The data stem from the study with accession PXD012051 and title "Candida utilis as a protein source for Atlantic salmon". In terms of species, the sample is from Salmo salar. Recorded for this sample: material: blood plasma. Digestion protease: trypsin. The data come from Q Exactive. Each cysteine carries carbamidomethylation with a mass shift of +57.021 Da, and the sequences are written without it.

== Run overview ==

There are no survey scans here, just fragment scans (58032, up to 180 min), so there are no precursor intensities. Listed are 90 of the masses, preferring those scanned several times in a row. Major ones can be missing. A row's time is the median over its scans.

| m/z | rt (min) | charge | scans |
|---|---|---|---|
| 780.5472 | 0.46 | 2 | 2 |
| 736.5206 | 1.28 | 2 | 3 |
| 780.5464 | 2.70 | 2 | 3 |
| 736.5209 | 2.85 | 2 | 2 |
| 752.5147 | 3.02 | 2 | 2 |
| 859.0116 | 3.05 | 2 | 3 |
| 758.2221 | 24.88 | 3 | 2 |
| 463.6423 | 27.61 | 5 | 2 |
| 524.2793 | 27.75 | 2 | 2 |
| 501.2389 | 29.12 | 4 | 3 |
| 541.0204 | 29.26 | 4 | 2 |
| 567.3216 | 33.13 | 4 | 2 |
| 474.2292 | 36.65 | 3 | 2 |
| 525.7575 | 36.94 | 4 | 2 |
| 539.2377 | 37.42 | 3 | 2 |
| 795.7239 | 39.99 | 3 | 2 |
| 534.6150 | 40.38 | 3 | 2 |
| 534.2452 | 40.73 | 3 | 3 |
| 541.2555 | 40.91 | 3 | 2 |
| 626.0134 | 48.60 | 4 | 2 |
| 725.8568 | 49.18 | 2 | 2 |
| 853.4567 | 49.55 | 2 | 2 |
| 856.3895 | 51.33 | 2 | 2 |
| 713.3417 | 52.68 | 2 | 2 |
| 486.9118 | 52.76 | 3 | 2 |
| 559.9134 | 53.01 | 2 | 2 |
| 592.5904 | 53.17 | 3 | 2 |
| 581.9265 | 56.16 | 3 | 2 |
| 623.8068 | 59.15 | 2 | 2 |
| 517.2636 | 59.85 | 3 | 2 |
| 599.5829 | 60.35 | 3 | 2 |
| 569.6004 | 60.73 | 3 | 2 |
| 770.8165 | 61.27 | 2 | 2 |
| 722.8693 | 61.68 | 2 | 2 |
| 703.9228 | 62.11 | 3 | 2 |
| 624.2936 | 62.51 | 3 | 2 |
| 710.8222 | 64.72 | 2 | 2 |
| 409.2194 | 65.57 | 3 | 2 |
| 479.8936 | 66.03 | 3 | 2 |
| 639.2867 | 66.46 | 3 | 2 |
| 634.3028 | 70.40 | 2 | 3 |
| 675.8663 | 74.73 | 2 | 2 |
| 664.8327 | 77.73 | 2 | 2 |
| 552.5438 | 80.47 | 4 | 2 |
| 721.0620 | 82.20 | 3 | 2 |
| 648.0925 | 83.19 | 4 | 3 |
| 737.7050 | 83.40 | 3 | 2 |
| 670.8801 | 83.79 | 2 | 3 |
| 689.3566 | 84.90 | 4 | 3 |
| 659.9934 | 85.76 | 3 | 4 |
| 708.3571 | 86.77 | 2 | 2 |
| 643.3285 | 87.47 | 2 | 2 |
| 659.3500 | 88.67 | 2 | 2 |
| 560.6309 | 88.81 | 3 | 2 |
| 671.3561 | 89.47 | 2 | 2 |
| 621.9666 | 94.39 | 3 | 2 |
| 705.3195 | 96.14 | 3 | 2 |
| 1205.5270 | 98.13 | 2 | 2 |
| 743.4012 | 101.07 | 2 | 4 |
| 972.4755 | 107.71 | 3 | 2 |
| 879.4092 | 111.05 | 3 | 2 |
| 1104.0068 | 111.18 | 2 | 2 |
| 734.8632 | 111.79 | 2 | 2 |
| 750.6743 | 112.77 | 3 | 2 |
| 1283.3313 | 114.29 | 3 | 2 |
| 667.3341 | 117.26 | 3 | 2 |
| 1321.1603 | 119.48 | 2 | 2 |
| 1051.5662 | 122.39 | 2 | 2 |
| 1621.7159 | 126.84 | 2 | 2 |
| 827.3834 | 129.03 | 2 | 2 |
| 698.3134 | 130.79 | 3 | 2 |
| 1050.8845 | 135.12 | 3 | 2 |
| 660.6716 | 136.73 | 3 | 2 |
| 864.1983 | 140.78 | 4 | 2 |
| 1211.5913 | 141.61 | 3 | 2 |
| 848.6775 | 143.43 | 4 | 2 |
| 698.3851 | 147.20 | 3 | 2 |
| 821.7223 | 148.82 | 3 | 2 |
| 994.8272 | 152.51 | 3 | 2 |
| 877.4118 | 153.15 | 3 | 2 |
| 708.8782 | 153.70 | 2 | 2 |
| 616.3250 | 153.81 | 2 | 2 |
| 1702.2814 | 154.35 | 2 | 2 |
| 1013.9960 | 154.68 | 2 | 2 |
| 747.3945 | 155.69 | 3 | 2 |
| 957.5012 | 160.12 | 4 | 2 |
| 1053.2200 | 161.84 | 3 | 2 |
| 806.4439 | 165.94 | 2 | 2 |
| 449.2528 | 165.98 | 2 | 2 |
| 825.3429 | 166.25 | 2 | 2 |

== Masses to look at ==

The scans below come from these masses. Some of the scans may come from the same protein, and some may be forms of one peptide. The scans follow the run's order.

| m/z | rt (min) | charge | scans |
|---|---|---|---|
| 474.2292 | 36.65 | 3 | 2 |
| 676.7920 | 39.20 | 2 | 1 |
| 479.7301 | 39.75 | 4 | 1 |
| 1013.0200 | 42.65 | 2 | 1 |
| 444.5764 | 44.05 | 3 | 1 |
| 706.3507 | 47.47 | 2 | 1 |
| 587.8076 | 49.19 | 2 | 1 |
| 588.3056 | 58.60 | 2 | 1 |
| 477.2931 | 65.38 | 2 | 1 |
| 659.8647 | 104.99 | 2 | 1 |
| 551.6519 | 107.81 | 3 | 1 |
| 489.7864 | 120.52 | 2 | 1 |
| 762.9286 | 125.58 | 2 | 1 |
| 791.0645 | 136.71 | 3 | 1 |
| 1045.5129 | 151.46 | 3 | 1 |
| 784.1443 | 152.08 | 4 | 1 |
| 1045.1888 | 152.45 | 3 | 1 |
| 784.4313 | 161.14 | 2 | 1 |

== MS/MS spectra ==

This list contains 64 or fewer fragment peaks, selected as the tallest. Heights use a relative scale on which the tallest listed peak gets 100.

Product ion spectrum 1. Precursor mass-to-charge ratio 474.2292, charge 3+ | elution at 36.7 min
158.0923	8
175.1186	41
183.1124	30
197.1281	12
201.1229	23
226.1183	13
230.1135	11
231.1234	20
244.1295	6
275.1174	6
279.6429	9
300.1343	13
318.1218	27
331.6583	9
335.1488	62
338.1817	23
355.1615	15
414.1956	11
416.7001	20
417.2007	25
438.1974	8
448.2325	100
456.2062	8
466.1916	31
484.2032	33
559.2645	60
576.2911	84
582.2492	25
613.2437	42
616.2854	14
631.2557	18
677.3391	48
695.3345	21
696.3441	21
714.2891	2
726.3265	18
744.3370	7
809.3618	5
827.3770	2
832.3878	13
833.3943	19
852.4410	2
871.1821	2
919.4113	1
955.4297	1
Peaks accounted for:
y1 175.1186
y2 335.1488
y3 448.2325
y4 576.2911
y5 677.3391
b5 631.2557
b6 744.3370
y1-NH3 158.0923
y2-NH3 318.1218
y4-NH3 559.2645
b3-H2O 355.1615
b4-H2O 484.2032
b5-H2O 613.2437
b6-H2O 726.3265
b7-H2O 827.3770
b7-H2O^2 414.1956
b8-H2O 955.4297
int TQ 230.1135
int DK 244.1295
Best candidate: EDKEELTQICR (prob. 0.99)
Protein: Venom factor isoform X1 (LOC106592053, A0ABM3DZ83)

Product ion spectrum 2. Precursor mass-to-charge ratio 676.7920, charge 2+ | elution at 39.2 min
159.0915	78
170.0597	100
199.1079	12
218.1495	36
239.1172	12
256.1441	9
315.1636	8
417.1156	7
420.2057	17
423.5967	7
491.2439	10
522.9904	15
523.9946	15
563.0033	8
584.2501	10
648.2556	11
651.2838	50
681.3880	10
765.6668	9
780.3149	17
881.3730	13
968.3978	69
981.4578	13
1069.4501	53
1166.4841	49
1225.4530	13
Peaks accounted for:
y2 218.1495
y4 420.2057
y5 491.2439
y6 651.2838
y7 780.3149
y8 881.3730
y9 968.3978
y10 1069.4501
y11 1166.4841
y3-H2O 315.1636
a2 256.1441
int PT 199.1079
Imm-W 159.0915
Best candidate: WPTSTECASDAK (prob. 0.99)
Protein: Venom factor isoform X1 (LOC106592053, A0ABM3DZ83)

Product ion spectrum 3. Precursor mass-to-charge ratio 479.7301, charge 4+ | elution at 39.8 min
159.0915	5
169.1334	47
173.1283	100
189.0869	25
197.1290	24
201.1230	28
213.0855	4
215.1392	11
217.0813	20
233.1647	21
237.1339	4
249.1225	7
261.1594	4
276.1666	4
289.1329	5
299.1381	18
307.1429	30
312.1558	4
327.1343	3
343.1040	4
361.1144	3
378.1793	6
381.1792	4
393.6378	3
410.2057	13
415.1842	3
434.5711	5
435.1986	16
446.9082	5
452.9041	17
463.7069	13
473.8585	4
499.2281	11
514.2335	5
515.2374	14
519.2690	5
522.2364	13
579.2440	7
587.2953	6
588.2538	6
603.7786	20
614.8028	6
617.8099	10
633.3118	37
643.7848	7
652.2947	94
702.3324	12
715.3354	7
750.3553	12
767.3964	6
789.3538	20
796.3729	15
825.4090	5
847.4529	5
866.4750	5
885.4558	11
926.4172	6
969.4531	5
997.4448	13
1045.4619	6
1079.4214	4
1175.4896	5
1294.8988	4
Peaks accounted for:
y2 307.1429
y3 378.1793
y4 515.2374
y9^2 522.2364
y11^2 652.2947
y11^3 435.1986
y13^2 750.3553
b2 201.1230
y2-H2O 289.1329
y11-NH3^2 643.7848
b15-H2O^2 796.3729
a2 173.1283
int PV-CO 169.1334
int TD-CO 189.0869
int PV 197.1290
int DP 213.0855
int LT 215.1392
int TD 217.0813
int DPV 312.1558
Best candidate: SLTDPVPYGAREDHACK (prob. 0.99)
Protein: Venom factor isoform X1 (LOC106592053, A0ABM3DZ83)

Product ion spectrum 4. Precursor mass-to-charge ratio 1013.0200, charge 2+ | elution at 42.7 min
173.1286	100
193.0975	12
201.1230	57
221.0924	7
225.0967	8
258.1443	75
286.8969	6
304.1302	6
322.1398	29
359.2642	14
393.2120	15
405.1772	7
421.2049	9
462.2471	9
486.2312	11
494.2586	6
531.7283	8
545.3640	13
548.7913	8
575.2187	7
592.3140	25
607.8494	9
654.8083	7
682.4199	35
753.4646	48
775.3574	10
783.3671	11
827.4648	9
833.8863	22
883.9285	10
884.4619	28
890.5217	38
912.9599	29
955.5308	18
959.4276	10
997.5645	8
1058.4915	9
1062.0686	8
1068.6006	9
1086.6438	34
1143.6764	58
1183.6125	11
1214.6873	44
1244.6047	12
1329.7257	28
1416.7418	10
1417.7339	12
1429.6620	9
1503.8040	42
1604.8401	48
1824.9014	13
Peaks accounted for: none made
Best candidate: unknown

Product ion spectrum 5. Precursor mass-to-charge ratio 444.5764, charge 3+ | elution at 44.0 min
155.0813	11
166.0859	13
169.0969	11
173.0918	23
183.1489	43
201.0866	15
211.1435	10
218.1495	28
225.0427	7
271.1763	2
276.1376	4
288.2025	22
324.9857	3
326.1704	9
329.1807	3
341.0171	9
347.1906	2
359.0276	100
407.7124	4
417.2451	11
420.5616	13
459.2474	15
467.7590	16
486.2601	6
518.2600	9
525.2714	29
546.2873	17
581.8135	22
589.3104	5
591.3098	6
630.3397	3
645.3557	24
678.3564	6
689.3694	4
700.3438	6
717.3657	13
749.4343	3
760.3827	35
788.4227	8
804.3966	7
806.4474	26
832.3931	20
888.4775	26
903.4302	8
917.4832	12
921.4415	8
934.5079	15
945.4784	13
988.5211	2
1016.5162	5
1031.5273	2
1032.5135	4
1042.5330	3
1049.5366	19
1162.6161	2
Peaks accounted for:
y2 218.1495
y3 347.1906
y6 749.4343
y7 806.4474
y8 934.5079
y8^2 467.7590
y9 1049.5366
y10 1162.6161
y10^2 581.8135
y11^2 630.3397
y11^3 420.5616
b2 169.0969
b5 525.2714
y3-H2O 329.1807
y8-NH3 917.4832
y8-NH3^2 459.2474
y9-H2O 1031.5273
y9-NH3 1032.5135
int PID 326.1704
Best candidate: APIDQGFRVEAK selected as M+1 (prob. 0.99)
Protein: Venom factor isoform X1 (LOC106592053, A0ABM3DZ83)

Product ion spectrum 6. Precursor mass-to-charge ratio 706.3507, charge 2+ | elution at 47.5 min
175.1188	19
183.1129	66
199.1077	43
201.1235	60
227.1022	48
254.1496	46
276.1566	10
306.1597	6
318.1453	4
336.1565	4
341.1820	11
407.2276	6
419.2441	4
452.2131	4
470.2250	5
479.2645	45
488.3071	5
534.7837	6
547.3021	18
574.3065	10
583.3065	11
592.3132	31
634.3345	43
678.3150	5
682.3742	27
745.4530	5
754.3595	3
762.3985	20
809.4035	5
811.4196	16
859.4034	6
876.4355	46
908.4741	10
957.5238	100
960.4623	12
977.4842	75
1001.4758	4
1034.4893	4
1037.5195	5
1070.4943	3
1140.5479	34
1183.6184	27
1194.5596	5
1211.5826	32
Peaks accounted for:
y1 175.1188
y2 306.1597
y3 419.2441
y5 547.3021
y6 634.3345
y7 762.3985
y8 876.4355
y9 977.4842
y10 1140.5479
y11 1211.5826
b2 201.1235
y8-NH3 859.4034
y9-NH3 960.4623
y11-NH3 1194.5596
b2-H2O 183.1129
b3-H2O 254.1496
int TAY-H2O 318.1453
int TAY 336.1565
Best candidate: VTAYTNQSGALMR (prob. 0.99)
Protein: Cartilage acidic protein 1 isoform X1 (LOC106591788, A0A1S3QEX0)

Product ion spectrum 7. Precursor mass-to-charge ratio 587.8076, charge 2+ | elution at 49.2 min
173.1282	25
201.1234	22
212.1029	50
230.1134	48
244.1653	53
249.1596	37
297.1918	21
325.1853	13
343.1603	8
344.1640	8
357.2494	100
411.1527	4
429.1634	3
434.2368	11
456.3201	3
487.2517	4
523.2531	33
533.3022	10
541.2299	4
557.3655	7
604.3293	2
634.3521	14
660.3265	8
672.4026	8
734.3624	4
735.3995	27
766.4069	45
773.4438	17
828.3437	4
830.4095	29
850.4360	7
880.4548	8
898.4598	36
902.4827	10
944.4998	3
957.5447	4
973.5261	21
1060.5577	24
Peaks accounted for:
y4 434.2368
y5 533.3022
y6 634.3521
y7 735.3995
y8 898.4598
y8-H2O 880.4548
b4-H2O 523.2531
a2 249.1596
Best candidate: LYYTTVTASR (prob. 0.95)
Protein: SH3 domain-binding glutamic acid-rich-like protein 3 (SH3L3, B5X4J6)

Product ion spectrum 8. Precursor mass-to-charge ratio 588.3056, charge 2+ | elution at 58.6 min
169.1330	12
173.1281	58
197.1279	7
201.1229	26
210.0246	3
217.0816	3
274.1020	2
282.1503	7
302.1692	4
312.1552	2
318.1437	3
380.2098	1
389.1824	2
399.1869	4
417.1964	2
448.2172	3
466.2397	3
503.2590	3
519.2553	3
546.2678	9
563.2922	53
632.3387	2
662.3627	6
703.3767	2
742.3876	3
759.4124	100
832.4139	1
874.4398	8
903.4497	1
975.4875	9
Compared with scan 3, the neutral mass is about 740.29 Da lighter. Recurring here: that scan's b2. Shifted by that mass, divided by the ion's charge: that scan's y11^2 to 282.1503 (y5^2 here), y13^2 to 380.2098 (y7^2 here).
Peaks accounted for:
y4 466.2397
y5 563.2922
y5^2 282.1503
y6 662.3627
y7 759.4124
y7^2 380.2098
y8 874.4398
y9 975.4875
b2 201.1229
b3 302.1692
b4 417.1964
y5-NH3 546.2678
y7-NH3 742.3876
b4-H2O 399.1869
a2 173.1281
int PV-CO 169.1330
int PV 197.1279
int TD 217.0816
int DPV 312.1552
int PYG 318.1437
int PYGA 389.1824
Best candidate: SLTDPVPYGAR (prob. 0.99)
Protein: Venom factor isoform X1 (LOC106592053, A0ABM3DZ83)

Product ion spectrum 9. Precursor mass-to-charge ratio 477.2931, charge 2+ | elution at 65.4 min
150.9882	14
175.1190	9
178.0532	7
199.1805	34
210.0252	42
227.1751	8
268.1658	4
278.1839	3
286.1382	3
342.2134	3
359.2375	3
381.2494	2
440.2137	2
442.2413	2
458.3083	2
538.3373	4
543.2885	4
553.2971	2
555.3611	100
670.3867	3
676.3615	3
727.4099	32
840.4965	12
Peaks accounted for:
y1 175.1190
y3 359.2375
y4 458.3083
y5 555.3611
y5^2 278.1839
y6 670.3867
y7 727.4099
y8 840.4965
b2 227.1751
y3-NH3 342.2134
y5-NH3 538.3373
a2 199.1805
int PVA 268.1658
int LGD 286.1382
int PVAL 381.2494
Best candidate: ILGDPVALR (prob. 0.99)
Protein: Transforming growth factor-beta-induced protein ig-h3 (tgfbi, A0ABM3ERV6)

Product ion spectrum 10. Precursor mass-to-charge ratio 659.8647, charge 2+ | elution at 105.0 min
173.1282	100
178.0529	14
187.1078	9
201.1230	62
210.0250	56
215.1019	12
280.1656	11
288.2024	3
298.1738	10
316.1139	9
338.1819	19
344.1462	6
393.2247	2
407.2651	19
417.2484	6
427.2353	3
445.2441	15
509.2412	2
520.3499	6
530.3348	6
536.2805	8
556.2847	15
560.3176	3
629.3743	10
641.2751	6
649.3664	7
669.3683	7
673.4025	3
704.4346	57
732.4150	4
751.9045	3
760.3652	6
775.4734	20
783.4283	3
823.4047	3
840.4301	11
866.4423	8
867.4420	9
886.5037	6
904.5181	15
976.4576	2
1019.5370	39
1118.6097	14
Peaks accounted for:
y3 407.2651
y4 520.3499
y6 704.4346
y7 775.4734
y8 904.5181
y9 1019.5370
y10 1118.6097
b2 201.1230
y8-H2O 886.5037
a2 173.1282
int VD-CO 187.1078
int VD 215.1019
int PSL-H2O 280.1656
int PSL 298.1738
int DEA 316.1139
int VDE 344.1462
int PSLF 445.2441
Best candidate: SLVDEAPSLFLK (prob. 0.99)
Protein: Venom factor isoform X1 (LOC106592053, A0ABM3DZ83)

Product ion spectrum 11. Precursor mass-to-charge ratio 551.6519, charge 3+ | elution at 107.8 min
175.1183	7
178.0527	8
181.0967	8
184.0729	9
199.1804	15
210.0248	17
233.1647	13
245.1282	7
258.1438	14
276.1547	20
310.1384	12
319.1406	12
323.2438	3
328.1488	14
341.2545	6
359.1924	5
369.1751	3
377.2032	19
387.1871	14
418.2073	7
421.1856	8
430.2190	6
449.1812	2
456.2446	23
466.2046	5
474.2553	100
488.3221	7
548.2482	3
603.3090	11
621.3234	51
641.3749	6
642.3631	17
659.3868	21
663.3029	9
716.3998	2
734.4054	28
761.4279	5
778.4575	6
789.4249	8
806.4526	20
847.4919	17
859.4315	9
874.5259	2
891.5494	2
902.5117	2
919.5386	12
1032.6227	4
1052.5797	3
Peaks accounted for:
y2 276.1547
y3 377.2032
y4 474.2553
y5 621.3234
y6 734.4054
y7 847.4919
b3 341.2545
b4 488.3221
b6 659.3868
b7 806.4526
b8 919.5386
b9 1032.6227
y2-H2O 258.1438
y3-H2O 359.1924
y4-H2O 456.2446
y5-H2O 603.3090
y6-H2O 716.3998
b3-H2O 323.2438
b6-H2O 641.3749
b6-NH3 642.3631
b7-NH3 789.4249
b8-NH3 902.5117
a7 778.4575
a8 891.5494
int FP 245.1282
int PTE-H2O 310.1384
int FNG 319.1406
int PTE 328.1488
int VFNG 418.2073
int FNGF 466.2046
Best candidate: KIVFNGFLLFPTEK (prob. 0.99)
Protein: Complement C1q subcomponent subunit C (C1QC, B5X3K9)

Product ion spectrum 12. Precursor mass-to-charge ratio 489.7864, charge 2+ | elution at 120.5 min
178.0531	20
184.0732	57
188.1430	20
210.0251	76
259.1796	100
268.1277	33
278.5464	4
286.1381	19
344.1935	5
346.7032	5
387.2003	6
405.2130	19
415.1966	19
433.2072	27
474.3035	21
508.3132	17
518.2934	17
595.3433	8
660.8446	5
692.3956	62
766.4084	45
Peaks accounted for: none made
Best candidate: no confident match

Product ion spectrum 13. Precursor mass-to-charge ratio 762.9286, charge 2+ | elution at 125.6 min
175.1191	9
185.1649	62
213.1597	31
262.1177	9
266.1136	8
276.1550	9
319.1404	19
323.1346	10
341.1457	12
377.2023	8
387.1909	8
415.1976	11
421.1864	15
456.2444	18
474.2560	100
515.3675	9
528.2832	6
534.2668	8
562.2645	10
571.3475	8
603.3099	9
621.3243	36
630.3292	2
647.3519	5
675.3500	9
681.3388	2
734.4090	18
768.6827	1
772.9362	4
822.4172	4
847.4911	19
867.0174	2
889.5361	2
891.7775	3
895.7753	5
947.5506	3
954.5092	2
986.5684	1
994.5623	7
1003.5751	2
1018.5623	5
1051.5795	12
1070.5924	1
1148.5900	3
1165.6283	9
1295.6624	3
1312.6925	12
Relative to scan 11, the neutral mass is about 128.09 Da lighter. Recurring here: that scan's y2, y3, y4, y5, y6 and y7. Shifted by that mass: scan 11's b3 to 213.1597 (b2 here).
Peaks accounted for:
y2 276.1550
y3 377.2023
y4 474.2560
y5 621.3243
y6 734.4090
y7 847.4911
y8 994.5623
y10 1165.6283
y11 1312.6925
b2 213.1597
y4-H2O 456.2444
y5-H2O 603.3099
y10-NH3 1148.5900
y11-NH3 1295.6624
a2 185.1649
int FN 262.1177
int FNG 319.1404
Best candidate: IVFNGFLLFPTEK (prob. 0.99)
Protein: Complement C1q subcomponent subunit C (C1QC, B5X3K9)

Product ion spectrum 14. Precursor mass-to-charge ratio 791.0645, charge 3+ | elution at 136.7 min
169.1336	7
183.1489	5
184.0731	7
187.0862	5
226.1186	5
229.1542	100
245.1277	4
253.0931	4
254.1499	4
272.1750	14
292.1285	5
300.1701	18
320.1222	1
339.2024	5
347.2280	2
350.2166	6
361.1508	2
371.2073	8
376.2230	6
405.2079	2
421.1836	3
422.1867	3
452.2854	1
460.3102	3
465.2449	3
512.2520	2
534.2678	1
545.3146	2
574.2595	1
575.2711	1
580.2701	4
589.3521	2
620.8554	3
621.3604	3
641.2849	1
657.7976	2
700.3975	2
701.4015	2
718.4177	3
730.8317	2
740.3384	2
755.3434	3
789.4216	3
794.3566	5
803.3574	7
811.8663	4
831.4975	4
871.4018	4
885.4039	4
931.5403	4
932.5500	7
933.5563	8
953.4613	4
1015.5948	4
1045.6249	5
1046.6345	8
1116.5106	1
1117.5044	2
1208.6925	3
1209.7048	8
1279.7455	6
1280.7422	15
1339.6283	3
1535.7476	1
Peaks accounted for:
y2 229.1542
y3 376.2230
b3 350.2166
b4 465.2449
b5 580.2701
b9 1116.5106
b14^2 811.8663
b15^2 885.4039
b11-NH3^2 657.7976
b12-H2O^2 730.8317
b14-NH3^2 803.3574
int FSG 292.1285
b9 13C 1117.5044
Best candidate: LVHDDKMNYNTFSGFLLFPI (prob. 0.90)
Protein: Complement C1q-like protein 2 isoform X1 (LOC106601034, A0A1S3R8C1)

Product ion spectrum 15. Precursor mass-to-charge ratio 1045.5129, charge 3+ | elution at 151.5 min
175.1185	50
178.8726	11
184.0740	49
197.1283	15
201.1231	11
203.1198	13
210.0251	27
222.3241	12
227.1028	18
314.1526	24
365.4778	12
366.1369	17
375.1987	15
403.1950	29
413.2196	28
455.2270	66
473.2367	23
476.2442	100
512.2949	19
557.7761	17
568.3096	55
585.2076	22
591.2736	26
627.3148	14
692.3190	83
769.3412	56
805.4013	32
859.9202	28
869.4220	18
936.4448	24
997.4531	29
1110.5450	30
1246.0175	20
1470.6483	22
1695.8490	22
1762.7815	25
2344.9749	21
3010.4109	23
Peaks accounted for:
y1 175.1185
y4 476.2442
y5 591.2736
y6 692.3190
y7 805.4013
y8 936.4448
y15 1762.7815
b16-NH3 1695.8490
a2 203.1198
int PTGF 403.1950
int FVPE 473.2367
Best candidate: MVVLDISLPTGFVPENEDLEMLTN[Deamidated]SVDR (prob. 0.90)
Protein: Venom factor isoform X1 (LOC106592053, A0ABM3DZ83)

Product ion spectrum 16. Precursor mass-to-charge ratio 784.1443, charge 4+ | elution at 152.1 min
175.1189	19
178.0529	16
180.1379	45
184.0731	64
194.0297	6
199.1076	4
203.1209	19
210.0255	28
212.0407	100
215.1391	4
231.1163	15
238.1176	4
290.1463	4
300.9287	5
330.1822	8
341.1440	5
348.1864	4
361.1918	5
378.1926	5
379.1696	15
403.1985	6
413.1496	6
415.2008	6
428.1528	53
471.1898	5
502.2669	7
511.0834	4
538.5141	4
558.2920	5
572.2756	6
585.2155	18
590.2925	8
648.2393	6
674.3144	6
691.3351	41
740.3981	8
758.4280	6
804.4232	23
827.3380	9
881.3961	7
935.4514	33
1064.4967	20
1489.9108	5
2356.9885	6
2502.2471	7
Compared with scan 15, the neutral mass is about 0.97 Da lighter. Shared peaks include that scan's y1. Shifted by that mass: scan 15's y5 to 590.2925, y6 to 691.3351, y7 to 804.4232.
Peaks accounted for:
y1 175.1189
y2 290.1463
y5 590.2925
y6 691.3351
y7 804.4232
y8 935.4514
y9 1064.4967
y15^2 881.3961
b2 231.1163
b3 330.1822
b5 558.2920
y5-H2O 572.2756
y6-NH3 674.3144
b7-H2O 740.3981
a2 203.1209
int PEN 341.1440
int PTGF 403.1985
int PTGFV 502.2669
int PENED 585.2155
Best candidate: MVVLDISLPTGFVPENEDLEMLTNSVDR (prob. 0.90)
Protein: Venom factor isoform X1 (LOC106592053, A0ABM3DZ83)

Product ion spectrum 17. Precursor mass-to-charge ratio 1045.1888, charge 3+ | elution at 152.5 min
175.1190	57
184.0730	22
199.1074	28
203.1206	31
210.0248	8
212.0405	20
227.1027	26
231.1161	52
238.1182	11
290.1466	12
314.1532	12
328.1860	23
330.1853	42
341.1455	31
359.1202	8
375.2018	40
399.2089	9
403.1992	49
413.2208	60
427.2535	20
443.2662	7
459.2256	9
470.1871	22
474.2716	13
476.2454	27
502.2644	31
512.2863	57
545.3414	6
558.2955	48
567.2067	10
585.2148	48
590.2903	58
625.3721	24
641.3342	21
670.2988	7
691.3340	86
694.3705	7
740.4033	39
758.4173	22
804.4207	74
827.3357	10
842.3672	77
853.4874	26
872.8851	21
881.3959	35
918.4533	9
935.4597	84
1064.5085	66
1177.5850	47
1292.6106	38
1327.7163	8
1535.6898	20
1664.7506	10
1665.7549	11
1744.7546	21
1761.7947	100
Same neutral mass as scan 16, at another charge and at about the same time. The peaks in common include that scan's y1, y2, y5, y6, y7, y8, y9 and y15^2.
Peaks accounted for:
y1 175.1190
y2 290.1466
y4 476.2454
y5 590.2903
y6 691.3340
y7 804.4207
y8 935.4597
y9 1064.5085
y10 1177.5850
y11 1292.6106
y13 1535.6898
y14 1664.7506
y15 1761.7947
y15^2 881.3959
b2 231.1161
b3 330.1853
b4 443.2662
b5 558.2955
b7 758.4173
y4-NH3 459.2256
y15-NH3 1744.7546
y15-NH3^2 872.8851
b7-H2O 740.4033
b8-H2O 853.4874
a2 203.1206
int PT 199.1074
int PE 227.1027
int VLD 328.1860
int PEN 341.1455
int NED 359.1202
int PTGF 403.1992
int VVLD 427.2535
int PENE 470.1871
int PTGFV 502.2644
int PENED 585.2148
y14 13C 1665.7549
Best candidate: MVVLDISLPTGFVPENEDLEMLTNSVDR (prob. 0.99)
Protein: Venom factor isoform X1 (LOC106592053, A0ABM3DZ83)

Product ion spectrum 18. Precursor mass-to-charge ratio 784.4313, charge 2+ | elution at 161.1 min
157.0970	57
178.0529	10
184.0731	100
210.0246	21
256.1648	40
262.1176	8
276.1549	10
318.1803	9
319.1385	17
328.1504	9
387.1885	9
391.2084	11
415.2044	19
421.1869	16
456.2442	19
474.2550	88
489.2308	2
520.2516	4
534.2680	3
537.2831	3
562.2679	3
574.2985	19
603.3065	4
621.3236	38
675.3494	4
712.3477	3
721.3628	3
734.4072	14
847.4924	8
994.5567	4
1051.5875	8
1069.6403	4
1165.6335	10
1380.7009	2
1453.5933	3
Compared with scan 13, this peptide measures about 43.01 Da heavier. The peaks in common include scan 13's y2, y4, y5, y6, y7, y8 and y10. Moved by the same mass: that scan's b2 to 256.1648.
Peaks accounted for:
y2 276.1549
y4 474.2550
y5 621.3236
y6 734.4072
y7 847.4924
y8 994.5567
y9 1051.5875
y10 1165.6335
b1 157.0970
b2 256.1648
b5 574.2985
b6 721.3628
y4-H2O 456.2442
y5-H2O 603.3065
int FN 262.1176
int GFL 318.1803
int FNG 319.1385
int PTE 328.1504
Best candidate: [Carbamyl]-IVFNGFLLFPTEK (prob. 0.90)
Protein: Complement C1q subcomponent subunit C (C1QC, B5X3K9)

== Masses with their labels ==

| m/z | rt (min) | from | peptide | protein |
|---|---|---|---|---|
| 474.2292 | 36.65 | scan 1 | EDKEELTQICR | Venom factor isoform X1 (A0ABM3DZ83) |
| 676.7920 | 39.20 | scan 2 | WPTSTECASDAK | Venom factor isoform X1 (A0ABM3DZ83) |
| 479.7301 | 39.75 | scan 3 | SLTDPVPYGAREDHACK | Venom factor isoform X1 (A0ABM3DZ83) |
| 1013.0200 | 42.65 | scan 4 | unassigned | - |
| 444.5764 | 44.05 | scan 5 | APIDQGFRVEAK selected as M+1 | Venom factor isoform X1 (A0ABM3DZ83) |
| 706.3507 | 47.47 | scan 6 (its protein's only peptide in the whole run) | VTAYTNQSGALMR | Cartilage acidic protein 1 isoform X1 (A0A1S3QEX0) (rests on one peptide) |
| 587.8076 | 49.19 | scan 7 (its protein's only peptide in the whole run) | LYYTTVTASR | SH3L3 (rests on one peptide) |
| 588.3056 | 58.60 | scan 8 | SLTDPVPYGAR | Venom factor isoform X1 (A0ABM3DZ83) |
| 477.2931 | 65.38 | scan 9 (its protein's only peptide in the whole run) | ILGDPVALR | tgfbi (rests on one peptide) |
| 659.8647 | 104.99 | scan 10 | SLVDEAPSLFLK | Venom factor isoform X1 (A0ABM3DZ83) |
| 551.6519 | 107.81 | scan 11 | KIVFNGFLLFPTEK | C1QC |
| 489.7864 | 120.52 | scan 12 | unassigned | - |
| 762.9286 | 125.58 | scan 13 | IVFNGFLLFPTEK | C1QC |
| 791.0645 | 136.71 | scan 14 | LVHDDKMNYNTFSGFLLFPI | Complement C1q-like protein 2 isoform X1 (A0A1S3R8C1) |
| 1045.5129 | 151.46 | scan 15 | MVVLDISLPTGFVPENEDLEMLTN[Deamidated]SVDR | Venom factor isoform X1 (A0ABM3DZ83) |
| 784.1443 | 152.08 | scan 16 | MVVLDISLPTGFVPENEDLEMLTNSVDR | Venom factor isoform X1 (A0ABM3DZ83) |
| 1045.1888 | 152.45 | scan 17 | MVVLDISLPTGFVPENEDLEMLTNSVDR | Venom factor isoform X1 (A0ABM3DZ83) |
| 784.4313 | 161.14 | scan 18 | [Carbamyl]-IVFNGFLLFPTEK | C1QC |

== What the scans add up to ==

- Scans 1, 2, 3, 5, 8, 10, 15, 16 and 17: 7 peptides of Venom factor isoform X1 (LOC106592053, A0ABM3DZ83). These scans cover residues 1302-1313, 1430-1441, 1506-1533, 1603-1613, 1629-1645 and 1740-1751 of its 1774 residues.
- Scans 11, 13 and 18: 2 peptides of Complement C1q subcomponent subunit C (C1QC, B5X3K9). These scans cover residues 234-247 of its 247 residues.